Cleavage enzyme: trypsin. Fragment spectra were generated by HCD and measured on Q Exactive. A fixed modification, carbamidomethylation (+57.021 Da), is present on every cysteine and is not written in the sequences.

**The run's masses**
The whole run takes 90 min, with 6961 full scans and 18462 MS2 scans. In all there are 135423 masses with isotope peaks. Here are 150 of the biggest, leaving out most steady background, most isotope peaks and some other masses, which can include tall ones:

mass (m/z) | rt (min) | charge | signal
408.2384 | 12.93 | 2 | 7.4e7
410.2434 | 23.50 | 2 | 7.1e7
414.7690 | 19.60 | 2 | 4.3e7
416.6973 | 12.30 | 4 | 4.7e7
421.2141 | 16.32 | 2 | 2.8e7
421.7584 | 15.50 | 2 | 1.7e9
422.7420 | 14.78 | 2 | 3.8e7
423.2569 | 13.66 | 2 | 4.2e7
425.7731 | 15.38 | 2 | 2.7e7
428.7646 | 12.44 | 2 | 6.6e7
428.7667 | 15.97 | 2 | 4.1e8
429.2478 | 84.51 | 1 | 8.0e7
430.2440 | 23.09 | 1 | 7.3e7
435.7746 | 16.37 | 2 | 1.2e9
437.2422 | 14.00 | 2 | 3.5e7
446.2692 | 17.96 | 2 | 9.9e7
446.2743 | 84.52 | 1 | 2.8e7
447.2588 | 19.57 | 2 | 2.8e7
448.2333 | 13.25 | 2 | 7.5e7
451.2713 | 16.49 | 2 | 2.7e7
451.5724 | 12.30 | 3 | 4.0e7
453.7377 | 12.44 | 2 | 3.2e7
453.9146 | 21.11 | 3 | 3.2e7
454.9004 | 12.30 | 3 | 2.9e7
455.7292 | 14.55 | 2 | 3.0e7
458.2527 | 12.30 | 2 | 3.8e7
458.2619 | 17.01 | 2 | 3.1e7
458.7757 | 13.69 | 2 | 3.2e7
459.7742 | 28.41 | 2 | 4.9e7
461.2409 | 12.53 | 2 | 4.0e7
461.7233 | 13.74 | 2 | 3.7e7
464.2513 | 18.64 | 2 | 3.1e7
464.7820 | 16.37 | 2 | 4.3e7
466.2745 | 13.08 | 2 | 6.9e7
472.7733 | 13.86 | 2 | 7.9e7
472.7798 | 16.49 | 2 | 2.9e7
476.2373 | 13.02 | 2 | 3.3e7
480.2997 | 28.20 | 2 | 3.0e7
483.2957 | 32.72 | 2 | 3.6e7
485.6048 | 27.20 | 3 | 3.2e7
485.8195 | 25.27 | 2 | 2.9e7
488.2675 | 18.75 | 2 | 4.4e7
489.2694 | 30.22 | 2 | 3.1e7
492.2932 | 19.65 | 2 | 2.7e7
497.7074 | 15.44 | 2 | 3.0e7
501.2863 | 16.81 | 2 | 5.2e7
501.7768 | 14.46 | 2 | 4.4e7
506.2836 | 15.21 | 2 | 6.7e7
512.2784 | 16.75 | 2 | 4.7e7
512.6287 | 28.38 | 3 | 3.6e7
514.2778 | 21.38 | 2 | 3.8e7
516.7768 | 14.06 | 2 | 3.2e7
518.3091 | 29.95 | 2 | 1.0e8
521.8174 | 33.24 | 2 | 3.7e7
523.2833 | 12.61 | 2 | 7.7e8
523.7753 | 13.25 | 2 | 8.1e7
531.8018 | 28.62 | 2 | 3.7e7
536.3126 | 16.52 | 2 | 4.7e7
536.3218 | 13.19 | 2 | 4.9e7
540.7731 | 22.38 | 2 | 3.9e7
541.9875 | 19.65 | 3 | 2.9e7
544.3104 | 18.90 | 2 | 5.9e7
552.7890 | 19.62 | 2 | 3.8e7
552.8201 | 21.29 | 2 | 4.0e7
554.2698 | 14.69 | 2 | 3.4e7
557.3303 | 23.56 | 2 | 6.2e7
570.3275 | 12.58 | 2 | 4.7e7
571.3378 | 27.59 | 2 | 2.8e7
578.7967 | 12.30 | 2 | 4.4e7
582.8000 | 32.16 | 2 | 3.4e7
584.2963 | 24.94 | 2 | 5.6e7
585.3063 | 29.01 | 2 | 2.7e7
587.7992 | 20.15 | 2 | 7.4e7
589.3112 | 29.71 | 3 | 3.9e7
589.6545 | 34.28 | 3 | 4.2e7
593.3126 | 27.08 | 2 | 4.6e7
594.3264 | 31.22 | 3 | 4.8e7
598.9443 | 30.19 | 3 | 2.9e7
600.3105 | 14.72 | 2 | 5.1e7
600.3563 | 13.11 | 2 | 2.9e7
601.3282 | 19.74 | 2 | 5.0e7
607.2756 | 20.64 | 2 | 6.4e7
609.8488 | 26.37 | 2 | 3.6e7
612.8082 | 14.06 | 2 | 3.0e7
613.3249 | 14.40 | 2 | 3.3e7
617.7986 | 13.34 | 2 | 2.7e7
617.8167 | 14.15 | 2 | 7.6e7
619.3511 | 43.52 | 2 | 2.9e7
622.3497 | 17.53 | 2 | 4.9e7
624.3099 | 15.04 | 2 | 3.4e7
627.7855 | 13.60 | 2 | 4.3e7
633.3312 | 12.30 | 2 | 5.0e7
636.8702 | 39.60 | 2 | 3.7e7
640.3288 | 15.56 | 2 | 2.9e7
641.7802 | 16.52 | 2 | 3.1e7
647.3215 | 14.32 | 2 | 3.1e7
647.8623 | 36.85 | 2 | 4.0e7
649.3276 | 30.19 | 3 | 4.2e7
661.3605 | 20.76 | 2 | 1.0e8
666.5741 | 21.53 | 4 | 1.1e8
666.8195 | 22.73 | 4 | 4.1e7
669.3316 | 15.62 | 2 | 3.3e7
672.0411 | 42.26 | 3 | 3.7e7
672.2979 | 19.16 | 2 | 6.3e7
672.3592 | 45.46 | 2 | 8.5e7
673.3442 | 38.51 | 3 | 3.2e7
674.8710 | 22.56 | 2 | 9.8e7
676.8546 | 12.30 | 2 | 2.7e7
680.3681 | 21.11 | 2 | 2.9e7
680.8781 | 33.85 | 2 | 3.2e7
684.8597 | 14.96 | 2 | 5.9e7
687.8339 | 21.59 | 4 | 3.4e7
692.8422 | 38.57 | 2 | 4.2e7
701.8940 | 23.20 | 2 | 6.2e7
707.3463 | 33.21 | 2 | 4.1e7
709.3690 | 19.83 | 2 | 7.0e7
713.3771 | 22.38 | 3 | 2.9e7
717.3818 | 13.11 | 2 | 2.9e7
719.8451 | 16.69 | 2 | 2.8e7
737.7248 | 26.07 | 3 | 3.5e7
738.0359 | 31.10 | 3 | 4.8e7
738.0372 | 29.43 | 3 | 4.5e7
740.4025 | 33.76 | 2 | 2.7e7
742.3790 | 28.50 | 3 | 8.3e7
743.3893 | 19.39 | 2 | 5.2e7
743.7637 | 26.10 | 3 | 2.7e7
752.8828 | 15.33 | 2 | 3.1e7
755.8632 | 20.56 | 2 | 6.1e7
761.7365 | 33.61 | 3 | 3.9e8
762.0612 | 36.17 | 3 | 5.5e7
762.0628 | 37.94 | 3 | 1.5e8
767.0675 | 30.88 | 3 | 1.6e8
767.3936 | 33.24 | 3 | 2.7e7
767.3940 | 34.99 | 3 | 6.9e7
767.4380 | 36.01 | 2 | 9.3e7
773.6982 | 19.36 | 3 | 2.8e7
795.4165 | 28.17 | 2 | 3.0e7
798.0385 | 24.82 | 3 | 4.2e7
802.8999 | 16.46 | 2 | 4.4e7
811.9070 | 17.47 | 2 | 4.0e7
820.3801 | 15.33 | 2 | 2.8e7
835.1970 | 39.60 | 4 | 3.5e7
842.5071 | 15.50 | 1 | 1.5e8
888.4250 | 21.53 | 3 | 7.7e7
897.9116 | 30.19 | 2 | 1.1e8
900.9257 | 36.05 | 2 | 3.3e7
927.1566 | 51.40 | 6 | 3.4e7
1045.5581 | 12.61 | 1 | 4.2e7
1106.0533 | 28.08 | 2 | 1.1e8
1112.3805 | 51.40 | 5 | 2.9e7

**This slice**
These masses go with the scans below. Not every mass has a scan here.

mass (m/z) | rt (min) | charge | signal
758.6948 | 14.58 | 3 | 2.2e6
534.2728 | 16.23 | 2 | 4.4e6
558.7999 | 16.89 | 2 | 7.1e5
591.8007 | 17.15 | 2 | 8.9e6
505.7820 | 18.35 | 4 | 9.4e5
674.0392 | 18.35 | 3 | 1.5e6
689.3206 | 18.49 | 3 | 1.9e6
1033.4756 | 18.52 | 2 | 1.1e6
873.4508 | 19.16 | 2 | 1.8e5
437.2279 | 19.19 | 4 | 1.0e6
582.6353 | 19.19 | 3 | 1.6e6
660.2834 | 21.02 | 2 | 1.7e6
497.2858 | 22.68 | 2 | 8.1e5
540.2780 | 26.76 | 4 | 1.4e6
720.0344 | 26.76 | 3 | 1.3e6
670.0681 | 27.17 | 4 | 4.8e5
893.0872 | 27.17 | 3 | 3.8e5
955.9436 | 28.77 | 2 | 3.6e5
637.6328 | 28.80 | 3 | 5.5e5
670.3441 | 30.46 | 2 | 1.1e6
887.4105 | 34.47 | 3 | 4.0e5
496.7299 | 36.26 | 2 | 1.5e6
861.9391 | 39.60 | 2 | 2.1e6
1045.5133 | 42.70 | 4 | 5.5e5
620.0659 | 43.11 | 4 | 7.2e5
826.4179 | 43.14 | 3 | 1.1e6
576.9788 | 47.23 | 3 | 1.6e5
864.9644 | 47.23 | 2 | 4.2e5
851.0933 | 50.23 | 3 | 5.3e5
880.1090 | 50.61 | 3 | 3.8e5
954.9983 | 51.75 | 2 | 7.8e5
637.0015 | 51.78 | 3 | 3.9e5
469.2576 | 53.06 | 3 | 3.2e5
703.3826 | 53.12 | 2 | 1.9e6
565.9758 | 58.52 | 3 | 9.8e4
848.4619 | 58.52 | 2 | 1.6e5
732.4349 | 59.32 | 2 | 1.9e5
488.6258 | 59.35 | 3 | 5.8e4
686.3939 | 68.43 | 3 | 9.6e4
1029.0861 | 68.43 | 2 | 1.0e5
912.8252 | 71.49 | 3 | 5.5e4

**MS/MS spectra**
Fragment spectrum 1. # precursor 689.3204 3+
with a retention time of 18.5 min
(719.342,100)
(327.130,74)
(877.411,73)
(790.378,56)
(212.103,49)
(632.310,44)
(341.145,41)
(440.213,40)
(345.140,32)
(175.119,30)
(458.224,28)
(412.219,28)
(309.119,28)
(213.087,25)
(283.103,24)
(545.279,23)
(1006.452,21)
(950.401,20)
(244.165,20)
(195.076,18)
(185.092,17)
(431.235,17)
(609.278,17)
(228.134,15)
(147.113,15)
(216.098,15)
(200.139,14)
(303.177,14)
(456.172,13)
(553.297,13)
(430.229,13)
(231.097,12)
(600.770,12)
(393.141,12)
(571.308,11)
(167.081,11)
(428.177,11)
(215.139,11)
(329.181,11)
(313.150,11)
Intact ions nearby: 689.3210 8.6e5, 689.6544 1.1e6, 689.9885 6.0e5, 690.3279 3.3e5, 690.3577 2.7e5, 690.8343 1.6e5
Matched peaks: y6 719.342, b3-H2O 327.130, y8 877.411, y7 790.378, internal-PN 212.103, y5 632.310, internal-PNE 341.145, b4-H2O 440.213, b3 345.140, y1 175.119, b4 458.224, b2-H2O 213.087, y4 545.279, y9 1006.452, y3 431.235, y11^2+ 609.278, internal-NL 228.134, internal-TN 216.098, internal-NL-CO 200.139, y2 303.177, internal-DPNE 456.172, b5-H2O 553.297, a4 430.229, b2 231.097, y11-NH3^2+ 600.770, b5 571.308, internal-PNES 428.177, internal-TNL 329.181
Proposed peptide: ETNLLYDPNESASSNQQR [0.99]

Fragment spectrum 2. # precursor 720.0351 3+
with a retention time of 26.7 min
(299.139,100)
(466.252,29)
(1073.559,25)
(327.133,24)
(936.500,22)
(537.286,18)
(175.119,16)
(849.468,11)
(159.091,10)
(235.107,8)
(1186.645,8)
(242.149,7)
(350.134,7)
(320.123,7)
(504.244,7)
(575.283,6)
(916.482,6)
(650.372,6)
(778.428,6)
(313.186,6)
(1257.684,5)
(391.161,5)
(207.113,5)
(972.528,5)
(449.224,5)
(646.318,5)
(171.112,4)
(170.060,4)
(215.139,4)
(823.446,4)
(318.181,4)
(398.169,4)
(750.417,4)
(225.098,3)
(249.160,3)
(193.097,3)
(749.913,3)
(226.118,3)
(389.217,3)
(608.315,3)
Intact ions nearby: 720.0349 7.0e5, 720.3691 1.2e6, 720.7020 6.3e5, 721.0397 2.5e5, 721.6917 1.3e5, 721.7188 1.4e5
Matched peaks: a2 299.139, y4 466.252, y10 1073.559, b2 327.133, y9 936.500, y5 537.286, y1 175.119, y8 849.468, internal-YA 235.107, y11 1186.645, internal-QL 242.149, internal-YAD 350.134, internal-DFG 320.123, y18^2+ 916.482, y6 650.372, y7 778.428, internal-AQL 313.186, y12 1257.684, internal-ADFG 391.161, internal-YA-CO 207.113, y4-NH3 449.224, internal-GL 171.112, y16^2+ 823.446, internal-FGL 318.181, b3 398.169, y15^2+ iso1 750.417, internal-HS 225.098, y15^2+ 749.913, internal-APG 226.118, internal-FGLA 389.217
Proposed peptide: YYADFGLAAIHSAQLAPGHR [0.99]

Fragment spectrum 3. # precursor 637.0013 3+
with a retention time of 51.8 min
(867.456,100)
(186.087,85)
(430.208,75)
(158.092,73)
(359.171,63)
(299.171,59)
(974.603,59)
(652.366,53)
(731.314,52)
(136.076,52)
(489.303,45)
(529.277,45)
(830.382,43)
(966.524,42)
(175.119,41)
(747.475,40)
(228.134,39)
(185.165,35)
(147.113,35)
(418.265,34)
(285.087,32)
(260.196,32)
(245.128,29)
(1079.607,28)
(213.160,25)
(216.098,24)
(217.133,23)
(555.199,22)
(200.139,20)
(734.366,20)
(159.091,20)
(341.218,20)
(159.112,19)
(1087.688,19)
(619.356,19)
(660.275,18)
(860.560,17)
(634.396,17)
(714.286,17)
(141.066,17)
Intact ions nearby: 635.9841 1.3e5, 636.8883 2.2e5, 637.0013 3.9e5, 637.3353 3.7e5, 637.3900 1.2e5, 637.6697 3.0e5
Matched peaks: y8 867.456, internal-PFNA 430.208, internal-PFN 359.171, y6 652.366, b6 731.314, imm. Y 136.076, y5 489.303, internal-PFNAV 529.277, b7 830.382, y9 966.524, y1 147.113, y4 418.265, y2 260.196, y10 1079.607, imm. W 159.091, b5 660.275, b6-NH3 714.286
Proposed peptide: WDPFNAVIVSQYAGTLK [0.99]

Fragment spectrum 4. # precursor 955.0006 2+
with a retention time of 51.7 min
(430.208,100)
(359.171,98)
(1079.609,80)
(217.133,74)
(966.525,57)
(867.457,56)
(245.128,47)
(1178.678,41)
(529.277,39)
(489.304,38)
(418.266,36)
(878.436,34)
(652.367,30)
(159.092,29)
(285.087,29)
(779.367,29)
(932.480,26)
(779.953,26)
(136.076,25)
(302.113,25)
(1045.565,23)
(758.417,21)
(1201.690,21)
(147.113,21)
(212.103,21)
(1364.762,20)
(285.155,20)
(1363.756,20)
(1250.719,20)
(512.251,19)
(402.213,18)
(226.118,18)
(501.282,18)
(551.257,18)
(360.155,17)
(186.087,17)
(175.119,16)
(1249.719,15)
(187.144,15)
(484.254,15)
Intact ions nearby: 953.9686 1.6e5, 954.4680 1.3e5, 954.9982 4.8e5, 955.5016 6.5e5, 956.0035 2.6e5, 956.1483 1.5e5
The same neutral mass as scan 3, in a different charge state and at about the same time. Shared peaks include that scan's y1, y4, y5, y6, y8, y9 and y10.
Matched peaks: internal-PFNA 430.208, internal-PFN 359.171, y10 1079.609, y9 966.525, y8 867.457, y11 1178.678, internal-PFNAV 529.277, y5 489.304, y4 418.266, y6 652.367, imm. W 159.092, imm. Y 136.076, b2 302.113, y1 147.113, y13 iso1 1364.762, internal-NAV 285.155, y13 1363.756, y12 iso1 1250.719, internal-DPF 360.155, y12 1249.719
Proposed peptide: WDPFNAVIVSQYAGTLK [0.99]

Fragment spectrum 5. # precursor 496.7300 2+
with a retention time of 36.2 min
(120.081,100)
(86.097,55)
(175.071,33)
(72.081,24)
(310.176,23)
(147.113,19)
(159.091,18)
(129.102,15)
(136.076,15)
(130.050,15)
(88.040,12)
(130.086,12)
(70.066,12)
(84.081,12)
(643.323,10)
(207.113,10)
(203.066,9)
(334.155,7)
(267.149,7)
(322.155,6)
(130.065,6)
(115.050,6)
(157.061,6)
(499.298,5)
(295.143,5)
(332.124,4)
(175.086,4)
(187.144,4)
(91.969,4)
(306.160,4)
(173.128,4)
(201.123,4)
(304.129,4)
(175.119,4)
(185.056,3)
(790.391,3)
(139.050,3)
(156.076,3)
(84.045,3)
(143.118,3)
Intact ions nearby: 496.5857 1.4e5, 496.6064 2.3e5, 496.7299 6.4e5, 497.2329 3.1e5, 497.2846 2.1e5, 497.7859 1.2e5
Matched peaks: imm. F 120.081, a2 175.071, y2 310.176, y1 147.113, imm. W 159.091, y1-H2O 129.102, imm. Y 136.076, a1 88.040, y1-NH3 130.086, imm. K-NH3 84.081, y4 643.323, b2 203.066, internal-FW 334.155, internal-FF-CO 267.149, internal-FF 295.143, b3-H2O 332.124, internal-FW-CO 306.160, b2-H2O 185.056, y5 790.391
Proposed peptide: DSFFWYK [0.65]

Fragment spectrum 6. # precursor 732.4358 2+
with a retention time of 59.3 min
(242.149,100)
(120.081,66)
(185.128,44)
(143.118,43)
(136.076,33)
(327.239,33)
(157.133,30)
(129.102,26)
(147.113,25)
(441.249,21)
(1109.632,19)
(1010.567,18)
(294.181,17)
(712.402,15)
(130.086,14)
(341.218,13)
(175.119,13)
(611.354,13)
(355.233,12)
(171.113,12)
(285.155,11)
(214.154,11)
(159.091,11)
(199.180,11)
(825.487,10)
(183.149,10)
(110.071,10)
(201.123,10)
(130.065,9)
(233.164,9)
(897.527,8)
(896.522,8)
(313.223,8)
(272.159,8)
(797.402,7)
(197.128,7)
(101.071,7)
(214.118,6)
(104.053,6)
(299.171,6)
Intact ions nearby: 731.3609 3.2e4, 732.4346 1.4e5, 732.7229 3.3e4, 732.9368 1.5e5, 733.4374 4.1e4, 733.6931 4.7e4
Matched peaks: b3 242.149, imm. F 120.081, b2 185.128, internal-GI-CO 143.118, a4 327.239, a2 157.133, y1-H2O 129.102, y1 147.113, y3 441.249, y10 1109.632, y9 1010.567, y2 294.181, y6 712.402, y1-NH3 130.086, internal-AGIV 341.218, y5 611.354, b4 355.233, internal-GI 171.113, internal-VNA 285.155, a3 214.154, y7 825.487, y8 iso1 897.527, y8 896.522, internal-LTG 272.159, internal-VN 214.118, internal-NAL 299.171
Proposed peptide: IAGIVNALTGIFFK [0.99]

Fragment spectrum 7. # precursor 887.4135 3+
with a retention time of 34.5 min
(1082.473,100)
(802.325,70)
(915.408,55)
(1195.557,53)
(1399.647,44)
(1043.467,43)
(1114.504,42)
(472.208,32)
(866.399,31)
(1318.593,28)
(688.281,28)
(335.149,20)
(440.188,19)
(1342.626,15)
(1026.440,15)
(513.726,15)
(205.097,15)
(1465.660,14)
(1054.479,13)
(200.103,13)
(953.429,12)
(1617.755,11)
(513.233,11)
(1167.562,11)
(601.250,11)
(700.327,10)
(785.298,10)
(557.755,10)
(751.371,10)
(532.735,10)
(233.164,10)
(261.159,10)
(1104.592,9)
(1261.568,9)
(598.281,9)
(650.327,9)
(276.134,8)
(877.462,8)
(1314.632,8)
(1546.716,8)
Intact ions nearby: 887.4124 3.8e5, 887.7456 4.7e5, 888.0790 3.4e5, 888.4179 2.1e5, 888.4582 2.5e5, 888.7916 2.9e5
Matched peaks: b10 1082.473, y6 802.325, y7 915.408, b11 1195.557, b13 1399.647, y8 1043.467, y9 1114.504, y3 472.208, b8 866.399, y11 1318.593, y5 688.281, y2 335.149, b4 440.188, b12 1342.626, y8-NH3 1026.440, y8-NH3^2+ 513.726, internal-FG 205.097, y12 1465.660, a10 1054.479, internal-AQ 200.103, b9 953.429, b15 1617.755, y8-H2O^2+ 513.233, a11 1167.562, y4 601.250, b13^2+ 700.327, y6-NH3 785.298, y9^2+ 557.755, b7 751.371, b10-H2O^2+ 532.735, internal-IF-CO 233.164, internal-IF 261.159, y10 1261.568, b11^2+ 598.281, b6 650.327, internal-GFA 276.134, a12 1314.632, b14 1546.716
Proposed peptide: EN[Ammonia-loss]GRPLTDSEIFGFAQINSEHCR [0.70]

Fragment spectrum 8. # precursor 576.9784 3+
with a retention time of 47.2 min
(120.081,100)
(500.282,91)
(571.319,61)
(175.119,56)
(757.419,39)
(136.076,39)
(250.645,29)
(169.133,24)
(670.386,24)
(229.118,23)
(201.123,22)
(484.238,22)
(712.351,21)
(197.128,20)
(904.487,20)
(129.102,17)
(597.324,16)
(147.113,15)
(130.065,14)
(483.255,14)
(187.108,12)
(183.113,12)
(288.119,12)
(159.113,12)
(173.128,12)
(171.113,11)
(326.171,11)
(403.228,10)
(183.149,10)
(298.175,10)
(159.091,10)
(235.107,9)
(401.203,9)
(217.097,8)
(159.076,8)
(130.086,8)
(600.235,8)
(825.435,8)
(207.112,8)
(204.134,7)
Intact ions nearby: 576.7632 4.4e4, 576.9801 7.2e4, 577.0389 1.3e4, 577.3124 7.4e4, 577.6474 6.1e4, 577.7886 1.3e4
Matched peaks: imm. F 120.081, y4 500.282, y5 571.319, y1 175.119, y7 757.419, y4^2+ 250.645, internal-PV-CO 169.133, y6 670.386, b2 229.118, a2 201.123, internal-PVTGE 484.238, b7 712.351, internal-PV 197.128, y8 904.487, internal-PVTGEI 597.324, y4-NH3 483.255, internal-SV 187.108, internal-TGE 288.119, internal-SV-CO 159.113, internal-VA 171.113, b3 326.171, y3 403.228, a3 298.175, internal-FS 235.107, internal-TGEI 401.203, internal-FS-H2O 217.097, internal-TG 159.076, b8 825.435, internal-FS-CO 207.112
Proposed peptide: IDPVTGEIFSVAPLDR [0.99]

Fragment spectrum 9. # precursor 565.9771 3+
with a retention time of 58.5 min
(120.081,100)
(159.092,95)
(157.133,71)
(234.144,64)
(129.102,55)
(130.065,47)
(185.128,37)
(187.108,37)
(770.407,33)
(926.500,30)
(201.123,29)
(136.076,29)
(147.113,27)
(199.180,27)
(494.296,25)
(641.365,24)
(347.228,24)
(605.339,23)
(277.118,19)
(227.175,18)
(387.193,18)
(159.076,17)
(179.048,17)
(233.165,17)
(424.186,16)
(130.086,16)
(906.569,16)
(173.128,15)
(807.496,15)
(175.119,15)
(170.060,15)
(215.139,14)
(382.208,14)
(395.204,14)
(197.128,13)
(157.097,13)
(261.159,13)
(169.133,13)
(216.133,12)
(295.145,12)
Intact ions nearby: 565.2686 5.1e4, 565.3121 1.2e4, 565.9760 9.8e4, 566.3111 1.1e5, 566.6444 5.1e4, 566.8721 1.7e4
Matched peaks: imm. F 120.081, imm. W 159.092, a2 157.133, y2 234.144, y1-H2O 129.102, b2 185.128, b10 926.500, internal-LS 201.123, y1 147.113, y4 494.296, y5 641.365, y3 347.228, internal-EF 277.118, internal-TG 159.076, internal-FL-CO 233.165, internal-EFF 424.186, y1-NH3 130.086, internal-LS-CO 173.128, internal-LT 215.139, internal-LT-H2O 197.128, internal-GV 157.097, internal-FL 261.159, y2-H2O 216.133, internal-FF 295.145
Proposed peptide: ALTGAGLWGVEFFLSK [0.99]

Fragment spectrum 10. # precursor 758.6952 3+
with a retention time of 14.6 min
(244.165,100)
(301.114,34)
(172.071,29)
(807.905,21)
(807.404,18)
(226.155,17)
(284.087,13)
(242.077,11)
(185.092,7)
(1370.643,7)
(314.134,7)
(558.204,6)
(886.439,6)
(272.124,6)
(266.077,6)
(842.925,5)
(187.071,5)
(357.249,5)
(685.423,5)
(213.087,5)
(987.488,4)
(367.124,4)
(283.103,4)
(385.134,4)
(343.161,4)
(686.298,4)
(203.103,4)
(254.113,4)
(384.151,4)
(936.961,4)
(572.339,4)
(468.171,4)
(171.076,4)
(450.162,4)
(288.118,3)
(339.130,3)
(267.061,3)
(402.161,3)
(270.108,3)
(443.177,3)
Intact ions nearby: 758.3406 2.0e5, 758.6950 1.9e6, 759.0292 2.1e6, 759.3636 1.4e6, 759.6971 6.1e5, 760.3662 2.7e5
Matched peaks: y2 244.165, b3 301.114, b2 172.071, y15^2+ iso1 807.905, y15^2+ 807.404, y2-H2O 226.155, b3-NH3 284.087, internal-TT-H2O 185.092, internal-PTD 314.134, internal-PTDED 558.204, y17^2+ 886.439, y16^2+ 842.925, internal-GE 187.071, y3 357.249, y7 685.423, y19^2+ 987.488, b3-H2O 283.103, b4-NH3 385.134, internal-PTDEDK 686.298, internal-TT 203.103, b4-H2O 384.151, y18^2+ 936.961, y6 572.339, internal-GET 288.118, b4 402.161, internal-GET-H2O 270.108, internal-PTDE 443.177
Proposed peptide: NGETTSAPTDEDKQDLGSAIPK [0.90]

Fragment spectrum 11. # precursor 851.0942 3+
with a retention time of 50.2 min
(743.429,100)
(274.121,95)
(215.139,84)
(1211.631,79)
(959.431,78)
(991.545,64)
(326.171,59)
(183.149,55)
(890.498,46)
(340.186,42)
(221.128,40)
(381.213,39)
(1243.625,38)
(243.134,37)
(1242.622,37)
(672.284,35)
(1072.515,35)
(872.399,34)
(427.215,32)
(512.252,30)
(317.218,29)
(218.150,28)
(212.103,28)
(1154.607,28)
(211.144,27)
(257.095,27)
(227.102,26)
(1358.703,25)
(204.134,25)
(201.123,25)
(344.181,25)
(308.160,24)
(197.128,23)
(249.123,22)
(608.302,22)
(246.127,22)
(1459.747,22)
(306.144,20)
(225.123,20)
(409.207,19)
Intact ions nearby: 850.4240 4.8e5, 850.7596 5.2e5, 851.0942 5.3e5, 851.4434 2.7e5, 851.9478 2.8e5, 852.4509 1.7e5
Matched peaks: b2 274.121, y8 959.431, internal-PIE 340.186, y3 381.213, y11 iso1 1243.625, y11 1242.622, y5 672.284, y9 1072.515, y7 872.399, internal-PIES 427.215, y4 512.252, y2 218.150, y2-NH3 201.123, internal-PEGPNI 608.302, a2 246.127
Proposed peptide: LCPIESPEGPNIGLISSLCMYAK as its M+2 isotope [0.85]

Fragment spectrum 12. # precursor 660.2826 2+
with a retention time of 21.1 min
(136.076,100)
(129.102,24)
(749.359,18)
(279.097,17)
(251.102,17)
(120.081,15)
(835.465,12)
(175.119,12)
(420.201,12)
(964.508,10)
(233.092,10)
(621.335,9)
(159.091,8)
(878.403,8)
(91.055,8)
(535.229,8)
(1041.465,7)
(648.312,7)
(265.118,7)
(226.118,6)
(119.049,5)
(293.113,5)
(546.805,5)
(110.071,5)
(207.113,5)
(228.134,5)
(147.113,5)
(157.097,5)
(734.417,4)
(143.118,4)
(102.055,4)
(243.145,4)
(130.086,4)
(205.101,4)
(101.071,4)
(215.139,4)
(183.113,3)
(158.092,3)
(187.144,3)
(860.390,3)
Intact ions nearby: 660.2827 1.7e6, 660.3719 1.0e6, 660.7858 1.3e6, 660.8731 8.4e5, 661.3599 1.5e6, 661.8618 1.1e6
Matched peaks: imm. Y 136.076, y6 749.359, b2 279.097, a2 251.102, y1 175.119, y3 420.201, y7 878.403, y4 535.229, y8 1041.465, y5 648.312, internal-YE-CO 265.118, internal-YE 293.113, imm. E 102.055, internal-TL 215.139, y1-NH3 158.092, internal-TL-CO 187.144, y7-H2O 860.390
Proposed peptide: YDYETLDNMR [0.99]

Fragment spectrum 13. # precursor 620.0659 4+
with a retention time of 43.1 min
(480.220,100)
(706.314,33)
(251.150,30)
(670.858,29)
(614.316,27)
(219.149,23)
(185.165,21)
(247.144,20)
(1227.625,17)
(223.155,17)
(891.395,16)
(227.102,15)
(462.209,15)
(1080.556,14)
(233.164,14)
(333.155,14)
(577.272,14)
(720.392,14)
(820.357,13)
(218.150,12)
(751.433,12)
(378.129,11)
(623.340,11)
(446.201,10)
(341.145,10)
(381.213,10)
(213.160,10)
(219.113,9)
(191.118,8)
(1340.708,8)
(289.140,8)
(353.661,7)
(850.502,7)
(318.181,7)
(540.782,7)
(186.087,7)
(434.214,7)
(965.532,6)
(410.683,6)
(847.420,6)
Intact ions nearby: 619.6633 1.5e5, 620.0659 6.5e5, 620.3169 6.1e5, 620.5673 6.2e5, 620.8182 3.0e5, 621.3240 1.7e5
Matched peaks: b5 480.220, b7 706.314, b2 251.150, y11^2+ 670.858, y10^2+ 614.316, internal-FV-CO 219.149, internal-VI-CO 185.165, internal-FV 247.144, y10 1227.625, a2 223.155, b9 891.395, internal-PE 227.102, b5-H2O 462.209, y9 1080.556, internal-NAF 333.155, b6 577.272, y12^2+ 720.392, b8 820.357, y2 218.150, y6 751.433, internal-FDD 378.129, y5 623.340, b9^2+ 446.201, internal-PEN 341.145, y3 381.213, internal-VI 213.160, internal-AF 219.113, internal-AF-CO 191.118, y11 1340.708, b6^2+ 289.140, b7^2+ 353.661, y7 850.502, internal-AFV 318.181, y9^2+ 540.782, internal-NA 186.087, y8 965.532, b8^2+ 410.683
Proposed peptide: HLGGDPENAFVIFDDVKEIYAK [0.99]

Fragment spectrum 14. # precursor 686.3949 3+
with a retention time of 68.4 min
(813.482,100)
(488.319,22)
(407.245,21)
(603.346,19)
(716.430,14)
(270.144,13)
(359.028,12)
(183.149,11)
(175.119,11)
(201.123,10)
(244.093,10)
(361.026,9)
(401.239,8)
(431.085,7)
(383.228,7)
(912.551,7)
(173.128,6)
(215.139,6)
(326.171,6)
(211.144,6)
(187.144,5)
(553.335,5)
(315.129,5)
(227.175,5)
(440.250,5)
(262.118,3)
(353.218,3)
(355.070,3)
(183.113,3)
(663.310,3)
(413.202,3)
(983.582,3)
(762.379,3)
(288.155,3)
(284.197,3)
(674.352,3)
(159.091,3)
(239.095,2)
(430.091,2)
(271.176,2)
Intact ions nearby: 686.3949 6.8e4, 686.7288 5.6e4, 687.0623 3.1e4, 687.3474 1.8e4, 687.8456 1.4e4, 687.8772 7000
Matched peaks: y7 813.482, y4 488.319, y7^2+ 407.245, y5 603.346, y6 716.430, b3-H2O 270.144, internal-PL-CO 183.149, y1 175.119, b2 201.123, internal-NE 244.093, b4 401.239, b4-H2O 383.228, y8 912.551, a2 173.128, internal-PLD 326.171, internal-PL 211.144, b6-H2O 553.335, internal-NEA 315.129, internal-IL 227.175, internal-FN 262.118, b2-H2O 183.113, internal-PLDS 413.202, y9 983.582, b3 288.155, internal-ILG 284.197, y2-NH3 271.176
Proposed peptide: ISSILGLFNEAVPLDSILR [0.99]

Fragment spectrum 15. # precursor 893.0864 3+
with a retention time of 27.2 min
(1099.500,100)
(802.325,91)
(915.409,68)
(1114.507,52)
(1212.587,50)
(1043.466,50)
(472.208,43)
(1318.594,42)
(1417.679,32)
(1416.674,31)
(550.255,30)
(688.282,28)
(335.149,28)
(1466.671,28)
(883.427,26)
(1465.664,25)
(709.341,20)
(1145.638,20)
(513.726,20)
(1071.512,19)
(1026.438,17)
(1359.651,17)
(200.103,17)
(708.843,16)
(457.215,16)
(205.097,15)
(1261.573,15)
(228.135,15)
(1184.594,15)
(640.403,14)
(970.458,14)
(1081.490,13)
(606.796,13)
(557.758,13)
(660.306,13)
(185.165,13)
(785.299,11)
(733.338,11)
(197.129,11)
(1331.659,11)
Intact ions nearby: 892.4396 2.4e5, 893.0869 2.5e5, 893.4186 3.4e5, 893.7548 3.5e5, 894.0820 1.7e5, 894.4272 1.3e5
Matched peaks: b10 1099.500, y6 802.325, y7 915.409, y9 1114.507, b11 1212.587, y8 1043.466, y3 472.208, y11 1318.594, b13 iso1 1417.679, b13 1416.674, b10^2+ 550.255, y5 688.282, y2 335.149, y12 iso1 1466.671, b8 883.427, y12 1465.664, b13^2+ iso1 709.341, y8-NH3^2+ 513.726, a10 1071.512, y8-NH3 1026.438, b12 1359.651, internal-AQ 200.103, b13^2+ 708.843, b4 457.215, internal-FG 205.097, y10 1261.573, internal-IN 228.135, a11 1184.594, b9 970.458, b10-H2O 1081.490, b11^2+ 606.796, y9^2+ 557.758, y6-NH3 785.299, y12^2+ 733.338, a12 1331.659
Proposed peptide: ENGRPLTDSEIFGFAQINSEHCR [0.99]

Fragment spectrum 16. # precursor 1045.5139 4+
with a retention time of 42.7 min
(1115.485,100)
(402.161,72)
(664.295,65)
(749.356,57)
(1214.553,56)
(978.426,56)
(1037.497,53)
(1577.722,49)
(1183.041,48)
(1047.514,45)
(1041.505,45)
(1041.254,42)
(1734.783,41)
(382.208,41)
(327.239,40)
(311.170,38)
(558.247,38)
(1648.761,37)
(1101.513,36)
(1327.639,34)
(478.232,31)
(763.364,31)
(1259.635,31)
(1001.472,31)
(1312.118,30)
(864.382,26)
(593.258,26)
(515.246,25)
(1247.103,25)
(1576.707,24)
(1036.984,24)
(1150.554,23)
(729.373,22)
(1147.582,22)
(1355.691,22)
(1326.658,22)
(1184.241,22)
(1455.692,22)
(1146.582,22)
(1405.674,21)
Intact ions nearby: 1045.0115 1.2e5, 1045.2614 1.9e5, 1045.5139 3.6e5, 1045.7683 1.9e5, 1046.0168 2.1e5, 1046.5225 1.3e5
Matched peaks: y9 1115.485, b4 402.161, y6 749.356, y10 1214.553, y8 978.426, y20^2+ 1183.041, y9^2+ 558.247, y19^2+ 1101.513, y11 1327.639, b23-H2O^2+ 1259.635, y17^2+ 1001.472, y7 864.382, b5 515.246, y21^2+ 1247.103, y18^2+ 1036.984, b7 729.373, b12 1355.691, y12 1455.692
Proposed peptide: NSAEILTHQTFLTVEKYEATSATWQIVHNDASWETR as its M+2 isotope [0.90]

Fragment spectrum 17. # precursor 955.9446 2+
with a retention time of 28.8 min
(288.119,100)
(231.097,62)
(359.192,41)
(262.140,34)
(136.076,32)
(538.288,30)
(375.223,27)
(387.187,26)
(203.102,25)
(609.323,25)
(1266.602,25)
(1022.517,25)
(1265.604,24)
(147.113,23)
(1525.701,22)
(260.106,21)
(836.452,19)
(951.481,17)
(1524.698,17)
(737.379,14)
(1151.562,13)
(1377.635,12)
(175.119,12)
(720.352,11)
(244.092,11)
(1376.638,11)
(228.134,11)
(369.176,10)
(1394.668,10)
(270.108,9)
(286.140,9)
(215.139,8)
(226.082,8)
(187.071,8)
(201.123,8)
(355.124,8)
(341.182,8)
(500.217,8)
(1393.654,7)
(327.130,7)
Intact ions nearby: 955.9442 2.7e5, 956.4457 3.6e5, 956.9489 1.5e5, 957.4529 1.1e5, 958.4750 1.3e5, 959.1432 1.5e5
Matched peaks: b3 288.119, b2 231.097, a4 359.192, y2 262.140, imm. Y 136.076, y4 538.288, y3 375.223, b4 387.187, a2 203.102, y5 609.323, y11 iso1 1266.602, y9 1022.517, y11 1265.604, y1 147.113, y13 iso1 1525.701, internal-MQ 260.106, y7 836.452, y8 951.481, y13 1524.698, y6 737.379, y10 1151.562, y12-NH3 iso1 1377.635, y6-NH3 720.352, internal-NE 244.092, y12-NH3 1376.638, internal-VQ 228.134, b4-H2O 369.176, y12 iso1 1394.668, b3-H2O 270.108, internal-EGV 286.140, internal-NE-H2O 226.082, internal-EG 187.071, b5-H2O 500.217, y12 1393.654
Proposed peptide: TEGVMQNEADVQAYLDK [0.99]

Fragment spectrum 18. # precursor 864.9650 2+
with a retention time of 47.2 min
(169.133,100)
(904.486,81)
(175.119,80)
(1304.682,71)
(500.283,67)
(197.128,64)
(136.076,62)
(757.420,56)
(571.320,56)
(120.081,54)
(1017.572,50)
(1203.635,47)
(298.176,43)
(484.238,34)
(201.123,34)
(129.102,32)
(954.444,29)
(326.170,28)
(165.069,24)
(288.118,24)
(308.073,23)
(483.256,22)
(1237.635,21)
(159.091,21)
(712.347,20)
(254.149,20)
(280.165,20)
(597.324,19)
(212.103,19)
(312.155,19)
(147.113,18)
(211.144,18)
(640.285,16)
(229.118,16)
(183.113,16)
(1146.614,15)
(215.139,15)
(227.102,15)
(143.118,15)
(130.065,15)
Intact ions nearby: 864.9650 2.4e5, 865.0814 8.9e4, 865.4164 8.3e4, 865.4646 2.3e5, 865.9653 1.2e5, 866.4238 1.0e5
Same neutral mass as scan 8, at another charge and at about the same time. Shared peaks include scan 8's b2, b3, b7, y1, y4, y5, y7 and y8.
Matched peaks: internal-PV-CO 169.133, y8 904.486, y1 175.119, y12 1304.682, y4 500.283, internal-PV 197.128, y7 757.420, y5 571.320, imm. F 120.081, y9 1017.572, y11 1203.635, a3 298.176, internal-PVTGE 484.238, a2 201.123, b3 326.170, internal-TGE 288.118, y4-NH3 483.256, b7 712.347, internal-PVTGEI 597.324, internal-DPV 312.155, internal-PL 211.144, b2 229.118, y10 1146.614
Proposed peptide: IDPVTGEIFSVAPLDR [0.99]

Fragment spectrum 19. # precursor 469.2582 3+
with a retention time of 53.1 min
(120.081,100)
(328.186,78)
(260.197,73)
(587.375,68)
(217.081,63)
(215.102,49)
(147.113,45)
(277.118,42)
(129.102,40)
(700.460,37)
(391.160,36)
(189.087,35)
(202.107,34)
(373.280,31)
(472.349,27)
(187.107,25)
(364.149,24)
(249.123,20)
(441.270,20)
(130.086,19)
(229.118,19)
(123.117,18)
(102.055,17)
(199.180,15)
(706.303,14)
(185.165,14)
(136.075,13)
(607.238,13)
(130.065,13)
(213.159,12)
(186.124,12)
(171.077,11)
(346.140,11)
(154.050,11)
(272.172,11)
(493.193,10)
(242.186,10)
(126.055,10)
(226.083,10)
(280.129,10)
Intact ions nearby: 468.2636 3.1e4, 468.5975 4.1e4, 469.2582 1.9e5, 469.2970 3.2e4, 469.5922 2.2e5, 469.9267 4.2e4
Matched peaks: imm. F 120.081, internal-VID 328.186, y2 260.197, y5 587.375, b2 217.081, internal-DV 215.102, y1 147.113, internal-EF 277.118, y1-H2O 129.102, y6 700.460, internal-FEN 391.160, a2 189.087, y3 373.280, y4 472.349, internal-DV-CO 187.107, b3 364.149, internal-EF-CO 249.123, internal-IDVI 441.270, y1-NH3 130.086, internal-ID 229.118, imm. E 102.055, b6 706.303, internal-VI-CO 185.165, b5 607.238, internal-VI 213.159, b3-H2O 346.140, b4 493.193, y2-H2O 242.186
Proposed peptide: SEFENVIDVILK [0.99]

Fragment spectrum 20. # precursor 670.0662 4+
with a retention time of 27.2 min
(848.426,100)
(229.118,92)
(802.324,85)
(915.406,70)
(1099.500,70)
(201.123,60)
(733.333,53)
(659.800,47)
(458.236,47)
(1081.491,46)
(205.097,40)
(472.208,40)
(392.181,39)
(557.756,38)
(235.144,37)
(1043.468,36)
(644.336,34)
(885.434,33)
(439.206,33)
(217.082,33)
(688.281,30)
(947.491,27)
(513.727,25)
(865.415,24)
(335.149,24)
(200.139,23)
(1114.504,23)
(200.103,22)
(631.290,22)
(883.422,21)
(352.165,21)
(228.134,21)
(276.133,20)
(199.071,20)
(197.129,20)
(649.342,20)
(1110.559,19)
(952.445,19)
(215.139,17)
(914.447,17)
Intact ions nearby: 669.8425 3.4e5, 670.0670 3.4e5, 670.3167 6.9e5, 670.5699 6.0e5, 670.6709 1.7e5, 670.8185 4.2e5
The same neutral mass as scan 15, at another charge and at about the same time. The peaks in common include that scan's y3, y5, y6, y7, y8, y9, y9^2+ and y12^2+.
Matched peaks: y6 802.324, y7 915.406, b10 1099.500, y12^2+ 733.333, y11^2+ 659.800, b10-H2O 1081.491, internal-FG 205.097, y3 472.208, y9^2+ 557.756, y8 1043.468, b4-H2O 439.206, internal-TD 217.082, y5 688.281, y8-NH3^2+ 513.727, b8-H2O 865.415, y2 335.149, internal-IN-CO 200.139, y9 1114.504, internal-AQ 200.103, y10^2+ 631.290, b8 883.422, internal-FGF 352.165, internal-IN 228.134, internal-GFA 276.133, internal-TD-H2O 199.071, internal-LT-H2O 197.129, b6-H2O 649.342, b9-H2O 952.445, internal-LT 215.139
Proposed peptide: ENGRPLTDSEIFGFAQINSEHCR [0.99]

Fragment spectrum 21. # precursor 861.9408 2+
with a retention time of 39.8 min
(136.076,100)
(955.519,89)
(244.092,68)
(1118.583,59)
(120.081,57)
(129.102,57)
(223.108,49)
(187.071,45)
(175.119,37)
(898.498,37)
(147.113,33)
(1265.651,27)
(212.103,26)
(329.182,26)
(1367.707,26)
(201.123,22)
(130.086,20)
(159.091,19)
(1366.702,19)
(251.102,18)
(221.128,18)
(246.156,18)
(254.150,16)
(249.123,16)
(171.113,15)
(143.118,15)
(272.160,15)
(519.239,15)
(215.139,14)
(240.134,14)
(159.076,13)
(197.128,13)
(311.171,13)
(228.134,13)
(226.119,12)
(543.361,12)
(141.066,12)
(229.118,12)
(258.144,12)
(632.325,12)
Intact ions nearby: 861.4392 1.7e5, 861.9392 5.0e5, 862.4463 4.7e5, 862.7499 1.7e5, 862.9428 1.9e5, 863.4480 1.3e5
Matched peaks: imm. Y 136.076, y9 955.519, b3 244.092, y10 1118.583, imm. F 120.081, b2 187.071, y1 175.119, y8 898.498, y11 1265.651, y12 iso1 1367.707, y12 1366.702, internal-TF-CO 221.128, y2 246.156, internal-GLT-H2O 254.150, internal-TF 249.123, internal-GL 171.113, internal-GL-CO 143.118, internal-GLT 272.160, internal-LT 215.139, a2 159.076, internal-LT-H2O 197.128, y5 543.361
Proposed peptide: GEGLTFYGPEEALIAR [0.99]

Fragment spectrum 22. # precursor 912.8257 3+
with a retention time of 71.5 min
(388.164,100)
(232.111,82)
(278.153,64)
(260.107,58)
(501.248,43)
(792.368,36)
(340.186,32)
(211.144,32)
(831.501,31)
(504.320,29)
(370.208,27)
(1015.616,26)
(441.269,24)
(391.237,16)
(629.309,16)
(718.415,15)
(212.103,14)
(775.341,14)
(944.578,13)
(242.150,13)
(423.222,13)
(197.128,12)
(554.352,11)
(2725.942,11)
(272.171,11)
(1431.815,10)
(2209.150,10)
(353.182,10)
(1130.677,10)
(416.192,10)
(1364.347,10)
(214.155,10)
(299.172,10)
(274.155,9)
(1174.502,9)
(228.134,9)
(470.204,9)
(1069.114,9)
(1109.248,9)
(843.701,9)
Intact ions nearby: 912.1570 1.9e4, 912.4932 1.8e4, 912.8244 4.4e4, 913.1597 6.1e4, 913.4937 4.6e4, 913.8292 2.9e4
Matched peaks: -
Proposed peptide: unidentified

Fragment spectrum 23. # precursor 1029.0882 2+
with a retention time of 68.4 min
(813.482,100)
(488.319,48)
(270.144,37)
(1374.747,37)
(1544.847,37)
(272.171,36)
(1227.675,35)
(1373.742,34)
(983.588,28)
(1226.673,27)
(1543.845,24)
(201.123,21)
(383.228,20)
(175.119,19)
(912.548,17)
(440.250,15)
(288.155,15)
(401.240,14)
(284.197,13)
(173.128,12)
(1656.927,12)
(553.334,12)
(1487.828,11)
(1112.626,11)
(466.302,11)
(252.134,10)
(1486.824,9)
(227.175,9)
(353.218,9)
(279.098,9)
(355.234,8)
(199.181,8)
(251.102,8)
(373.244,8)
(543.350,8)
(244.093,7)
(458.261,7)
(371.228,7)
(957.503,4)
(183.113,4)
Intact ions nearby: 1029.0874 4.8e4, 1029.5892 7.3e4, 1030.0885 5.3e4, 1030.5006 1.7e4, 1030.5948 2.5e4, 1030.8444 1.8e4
The same neutral mass as scan 14, in a different charge state and at about the same time. The peaks in common include scan 14's b2, b3, b4, y1, y4, y7, y8 and y9.
Matched peaks: y7 813.482, y4 488.319, b3-H2O 270.144, y12 iso1 1374.747, y14 iso1 1544.847, y11 iso1 1227.675, y12 1373.742, y9 983.588, y11 1226.673, y14 1543.845, b2 201.123, b4-H2O 383.228, y1 175.119, y8 912.548, b3 288.155, b4 401.240, internal-ILG 284.197, a2 173.128, y15 1656.927, b6-H2O 553.334, y13 iso1 1487.828, y10 1112.626, y13 1486.824, internal-IL 227.175, internal-IL-CO 199.181, a4 373.244, internal-NE 244.093, internal-SILG 371.228, b2-H2O 183.113
Proposed peptide: ISSILGLFNEAVPLDSILR [0.99]

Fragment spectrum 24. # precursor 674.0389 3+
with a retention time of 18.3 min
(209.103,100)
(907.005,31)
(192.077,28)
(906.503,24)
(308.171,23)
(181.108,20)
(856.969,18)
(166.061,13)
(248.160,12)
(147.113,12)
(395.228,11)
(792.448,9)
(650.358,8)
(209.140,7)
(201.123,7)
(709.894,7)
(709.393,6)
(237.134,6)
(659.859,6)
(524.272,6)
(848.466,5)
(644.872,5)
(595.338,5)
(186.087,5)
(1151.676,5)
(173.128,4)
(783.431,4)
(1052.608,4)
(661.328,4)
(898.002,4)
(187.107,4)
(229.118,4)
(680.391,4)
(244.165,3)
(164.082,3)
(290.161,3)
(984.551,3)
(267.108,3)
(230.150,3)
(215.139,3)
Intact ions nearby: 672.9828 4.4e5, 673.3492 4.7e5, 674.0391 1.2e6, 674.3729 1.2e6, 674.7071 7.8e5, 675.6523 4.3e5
Matched peaks: b2 209.103, y16^2+ iso1 907.005, y16^2+ 906.503, b3 308.171, a2 181.108, y15^2+ 856.969, y2 248.160, y1 147.113, y3 395.228, y14^2+ 792.448, y17^3+ 650.358, internal-HV-CO 209.140, internal-TV 201.123, internal-HV 237.134, y4 524.272, internal-TV-CO 173.128, y5 661.328, internal-VE 229.118, b13^2+ 680.391, b3-H2O 290.161, y8 984.551, internal-HE 267.108, y2-H2O 230.150
Proposed peptide: AHVEGSTVVRPLLHEFTK [0.99]

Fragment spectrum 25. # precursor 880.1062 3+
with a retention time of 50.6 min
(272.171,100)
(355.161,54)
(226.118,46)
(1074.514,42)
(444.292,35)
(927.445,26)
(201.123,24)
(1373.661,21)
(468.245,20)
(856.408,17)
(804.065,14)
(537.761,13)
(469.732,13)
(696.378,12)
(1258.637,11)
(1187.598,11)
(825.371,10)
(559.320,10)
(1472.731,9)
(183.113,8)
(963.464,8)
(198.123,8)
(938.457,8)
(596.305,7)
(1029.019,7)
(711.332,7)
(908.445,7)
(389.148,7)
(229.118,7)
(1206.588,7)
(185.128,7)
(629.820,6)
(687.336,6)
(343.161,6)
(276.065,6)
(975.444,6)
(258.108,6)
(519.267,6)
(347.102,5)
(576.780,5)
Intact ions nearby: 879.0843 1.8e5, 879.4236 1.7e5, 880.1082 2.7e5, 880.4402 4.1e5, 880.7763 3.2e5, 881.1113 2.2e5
Matched peaks: internal-PQE 355.161, internal-PQ 226.118, y9 1074.514, y4 444.292, y8 927.445, a2 201.123, y12 1373.661, internal-PQEI 468.245, y7 856.408, y21^3+ 804.065, y9^2+ 537.761, y6 696.378, y11 1258.637, y10 1187.598, y5 559.320, y13 1472.731, y17-NH3^2+ 963.464, internal-PQ-CO 198.123, internal-PQEIQ 596.305, internal-PQEIQD 711.332, b2 229.118, internal-AI 185.128, y11^2+ 629.820, y12^2+ 687.336, internal-DNL 343.161, internal-QE 258.108
Proposed peptide: EVPQEIQDNLVDAIFACHDGVLR [0.99]

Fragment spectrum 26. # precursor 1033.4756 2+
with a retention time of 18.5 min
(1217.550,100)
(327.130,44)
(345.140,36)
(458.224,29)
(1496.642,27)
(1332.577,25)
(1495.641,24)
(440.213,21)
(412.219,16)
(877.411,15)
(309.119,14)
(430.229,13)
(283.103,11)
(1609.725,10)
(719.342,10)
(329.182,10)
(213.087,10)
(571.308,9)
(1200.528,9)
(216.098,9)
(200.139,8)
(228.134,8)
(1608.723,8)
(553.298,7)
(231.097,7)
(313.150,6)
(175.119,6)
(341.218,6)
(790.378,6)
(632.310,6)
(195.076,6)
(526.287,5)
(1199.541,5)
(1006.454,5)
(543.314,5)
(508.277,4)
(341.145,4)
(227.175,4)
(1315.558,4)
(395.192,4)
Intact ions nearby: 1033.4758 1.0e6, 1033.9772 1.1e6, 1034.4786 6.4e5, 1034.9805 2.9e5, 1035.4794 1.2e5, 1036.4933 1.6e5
Same neutral mass as scan 1, in a different charge state and at about the same time. The peaks in common include that scan's b4, b5, y1, y5, y6, y7, y8 and y9.
Matched peaks: y11 1217.550, b3-H2O 327.130, b3 345.140, b4 458.224, y13 iso1 1496.642, y12 1332.577, y13 1495.641, b4-H2O 440.213, y8 877.411, a4 430.229, y14 iso1 1609.725, y6 719.342, internal-TNL 329.182, b2-H2O 213.087, b5 571.308, y11-NH3 1200.528, internal-TN 216.098, internal-NL-CO 200.139, internal-NL 228.134, y14 1608.723, b5-H2O 553.298, b2 231.097, y1 175.119, internal-NLL 341.218, y7 790.378, y5 632.310, y11-H2O 1199.541, y9 1006.454, a5 543.314, internal-PNE 341.145, internal-LL 227.175, y12-NH3 1315.558
Proposed peptide: ETNLLYDPNESASSNQQR [0.99]

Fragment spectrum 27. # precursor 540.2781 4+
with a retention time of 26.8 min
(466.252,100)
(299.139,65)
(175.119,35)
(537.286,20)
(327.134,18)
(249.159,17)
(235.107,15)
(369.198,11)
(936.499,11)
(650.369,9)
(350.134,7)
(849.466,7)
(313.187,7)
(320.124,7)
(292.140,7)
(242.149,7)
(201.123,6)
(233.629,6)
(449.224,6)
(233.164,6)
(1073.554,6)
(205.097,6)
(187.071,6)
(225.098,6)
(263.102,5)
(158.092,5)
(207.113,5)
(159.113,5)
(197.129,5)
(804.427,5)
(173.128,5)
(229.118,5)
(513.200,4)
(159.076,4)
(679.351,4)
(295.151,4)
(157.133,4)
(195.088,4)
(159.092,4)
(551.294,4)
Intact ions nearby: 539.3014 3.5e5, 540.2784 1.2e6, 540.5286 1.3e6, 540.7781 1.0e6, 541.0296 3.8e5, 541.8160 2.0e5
The same neutral mass as scan 2, in a different charge state and at about the same time. Recurring here: scan 2's b2, y1, y4, y5, y6, y8, y9 and y10.
Matched peaks: y4 466.252, a2 299.139, y1 175.119, y5 537.286, b2 327.134, internal-YA 235.107, y3 369.198, y9 936.499, y6 650.369, internal-YAD 350.134, y8 849.466, internal-AQL 313.187, internal-DFG 320.124, internal-PGH 292.140, internal-QL 242.149, y4^2+ 233.629, y4-NH3 449.224, y10 1073.554, internal-FG 205.097, internal-AD 187.071, internal-HS 225.098, internal-DF 263.102, y1-NH3 158.092, internal-YA-CO 207.113, b4 513.200, internal-SA 159.076, y2-NH3 295.151, internal-GH 195.088
Proposed peptide: YYADFGLAAIHSAQLAPGHR [0.99]

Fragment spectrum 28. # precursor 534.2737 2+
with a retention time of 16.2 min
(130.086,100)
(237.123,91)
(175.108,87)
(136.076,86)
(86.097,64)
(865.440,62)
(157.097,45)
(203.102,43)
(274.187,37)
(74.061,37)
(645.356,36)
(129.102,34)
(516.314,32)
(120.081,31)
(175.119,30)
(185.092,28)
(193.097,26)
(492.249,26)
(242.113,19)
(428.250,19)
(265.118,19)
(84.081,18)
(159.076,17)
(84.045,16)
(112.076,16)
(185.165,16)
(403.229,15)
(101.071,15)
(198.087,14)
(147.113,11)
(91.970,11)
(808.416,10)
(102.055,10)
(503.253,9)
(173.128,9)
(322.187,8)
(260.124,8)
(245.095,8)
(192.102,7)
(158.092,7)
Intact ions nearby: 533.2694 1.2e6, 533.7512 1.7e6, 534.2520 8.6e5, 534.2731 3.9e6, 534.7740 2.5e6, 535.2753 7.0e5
Matched peaks: a2 175.108, imm. Y 136.076, imm. L/I 86.097, y7 865.440, b2 203.102, y2 274.187, a1 74.061, y5 645.356, y4 516.314, y1 175.119, b2-H2O 185.092, b3-H2O 242.113, internal-TG 159.076, imm. E-H2O 84.045, y3 403.229, y6 808.416, imm. E 102.055, b3 260.124, y1-NH3 158.092
Proposed peptide: TTGYELEVR [0.99]

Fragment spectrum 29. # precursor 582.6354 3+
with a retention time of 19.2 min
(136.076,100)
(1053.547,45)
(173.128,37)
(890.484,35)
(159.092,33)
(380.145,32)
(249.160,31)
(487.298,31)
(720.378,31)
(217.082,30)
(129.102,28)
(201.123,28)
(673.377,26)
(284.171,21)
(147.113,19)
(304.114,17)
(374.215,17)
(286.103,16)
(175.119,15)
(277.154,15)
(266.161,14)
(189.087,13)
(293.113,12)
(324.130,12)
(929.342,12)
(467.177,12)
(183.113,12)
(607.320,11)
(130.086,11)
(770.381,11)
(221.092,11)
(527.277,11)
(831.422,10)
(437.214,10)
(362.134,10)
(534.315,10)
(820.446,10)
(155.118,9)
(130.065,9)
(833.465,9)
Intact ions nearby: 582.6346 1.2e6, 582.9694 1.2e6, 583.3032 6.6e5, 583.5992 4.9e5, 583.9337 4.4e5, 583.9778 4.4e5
Matched peaks: imm. Y 136.076, y9 1053.547, a2 173.128, y8 890.484, internal-SEY 380.145, internal-YI-CO 249.160, y6 720.378, internal-SE 217.082, y1-H2O 129.102, b2 201.123, y2 284.171, y1 147.113, internal-SSE 304.114, internal-SSE-H2O 286.103, internal-YI 277.154, y2-H2O 266.161, internal-SE-CO 189.087, internal-EY 293.113, internal-GEH 324.130, internal-SSEY 467.177, b2-H2O 183.113, y1-NH3 130.086, internal-YG 221.092, y9^2+ 527.277, internal-IGEH 437.214, internal-SEY-H2O 362.134, y4 534.315, y7 833.465
Proposed peptide: LSSEYIYGIGEHIHK [0.99]

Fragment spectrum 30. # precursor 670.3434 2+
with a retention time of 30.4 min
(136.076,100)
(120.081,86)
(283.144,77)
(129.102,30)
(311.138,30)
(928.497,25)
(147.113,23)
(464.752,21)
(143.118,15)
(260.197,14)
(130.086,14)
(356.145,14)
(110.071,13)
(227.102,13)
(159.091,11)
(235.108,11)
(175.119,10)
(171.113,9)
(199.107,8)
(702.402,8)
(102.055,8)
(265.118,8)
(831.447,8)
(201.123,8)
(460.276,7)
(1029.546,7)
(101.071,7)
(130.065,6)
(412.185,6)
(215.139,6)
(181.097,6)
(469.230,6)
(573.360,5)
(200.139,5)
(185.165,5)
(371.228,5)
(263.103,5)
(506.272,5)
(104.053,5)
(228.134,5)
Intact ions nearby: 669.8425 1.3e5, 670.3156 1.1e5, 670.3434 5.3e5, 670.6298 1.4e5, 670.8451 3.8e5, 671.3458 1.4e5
Matched peaks: imm. Y 136.076, imm. F 120.081, a2 283.144, y1-H2O 129.102, b2 311.138, y8 928.497, y1 147.113, y8^2+ 464.752, y2 260.197, y1-NH3 130.086, internal-PEE 356.145, internal-PE 227.102, internal-TP-CO 171.113, internal-TP 199.107, y6 702.402, imm. E 102.055, internal-YT 265.118, y7 831.447, y4 460.276, y9 1029.546, b3 412.185, internal-TP-H2O 181.097, internal-PEEL 469.230, y5 573.360, y3-H2O 371.228, y9-H2O^2+ 506.272
Proposed peptide: FYTPEELAEIK [0.99]

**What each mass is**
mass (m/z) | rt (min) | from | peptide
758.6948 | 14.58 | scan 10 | NGETTSAPTDEDKQDLGSAIPK
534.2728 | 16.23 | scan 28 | TTGYELEVR
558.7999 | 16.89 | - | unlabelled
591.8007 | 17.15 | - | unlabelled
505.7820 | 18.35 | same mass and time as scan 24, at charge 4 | AHVEGSTVVRPLLHEFTK
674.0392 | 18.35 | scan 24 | AHVEGSTVVRPLLHEFTK
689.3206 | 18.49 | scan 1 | ETNLLYDPNESASSNQQR
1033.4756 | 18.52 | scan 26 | ETNLLYDPNESASSNQQR
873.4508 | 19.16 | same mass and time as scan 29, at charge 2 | LSSEYIYGIGEHIHK
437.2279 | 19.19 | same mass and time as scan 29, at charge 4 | LSSEYIYGIGEHIHK
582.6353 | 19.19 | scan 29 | LSSEYIYGIGEHIHK
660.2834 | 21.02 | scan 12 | YDYETLDNMR
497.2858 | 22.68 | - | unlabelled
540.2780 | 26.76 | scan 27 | YYADFGLAAIHSAQLAPGHR
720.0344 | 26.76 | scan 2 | YYADFGLAAIHSAQLAPGHR
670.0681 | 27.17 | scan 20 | ENGRPLTDSEIFGFAQINSEHCR
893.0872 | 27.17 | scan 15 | ENGRPLTDSEIFGFAQINSEHCR
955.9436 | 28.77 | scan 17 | TEGVMQNEADVQAYLDK
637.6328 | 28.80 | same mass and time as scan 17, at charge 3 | TEGVMQNEADVQAYLDK
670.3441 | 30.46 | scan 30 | FYTPEELAEIK
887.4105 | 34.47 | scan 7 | EN[Ammonia-loss]GRPLTDSEIFGFAQINSEHCR (uncertain)
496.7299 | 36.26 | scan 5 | DSFFWYK (uncertain)
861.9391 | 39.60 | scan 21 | GEGLTFYGPEEALIAR
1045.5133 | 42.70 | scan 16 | NSAEILTHQTFLTVEKYEATSATWQIVHNDASWETR as its M+2 isotope
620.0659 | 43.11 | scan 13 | HLGGDPENAFVIFDDVKEIYAK
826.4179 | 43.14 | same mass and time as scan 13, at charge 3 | HLGGDPENAFVIFDDVKEIYAK
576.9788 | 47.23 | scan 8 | IDPVTGEIFSVAPLDR
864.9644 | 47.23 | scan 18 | IDPVTGEIFSVAPLDR
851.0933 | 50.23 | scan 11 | LCPIESPEGPNIGLISSLCMYAK as its M+2 isotope
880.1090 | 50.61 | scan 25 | EVPQEIQDNLVDAIFACHDGVLR
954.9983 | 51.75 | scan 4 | WDPFNAVIVSQYAGTLK
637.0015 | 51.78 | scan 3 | WDPFNAVIVSQYAGTLK
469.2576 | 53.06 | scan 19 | SEFENVIDVILK
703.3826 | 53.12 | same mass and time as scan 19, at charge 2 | SEFENVIDVILK
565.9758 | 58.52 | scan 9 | ALTGAGLWGVEFFLSK
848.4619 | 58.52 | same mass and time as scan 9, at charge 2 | ALTGAGLWGVEFFLSK
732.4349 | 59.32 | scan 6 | IAGIVNALTGIFFK
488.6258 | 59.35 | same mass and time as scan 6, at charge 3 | IAGIVNALTGIFFK
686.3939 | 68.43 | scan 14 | ISSILGLFNEAVPLDSILR
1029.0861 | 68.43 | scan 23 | ISSILGLFNEAVPLDSILR
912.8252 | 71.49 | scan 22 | unlabelled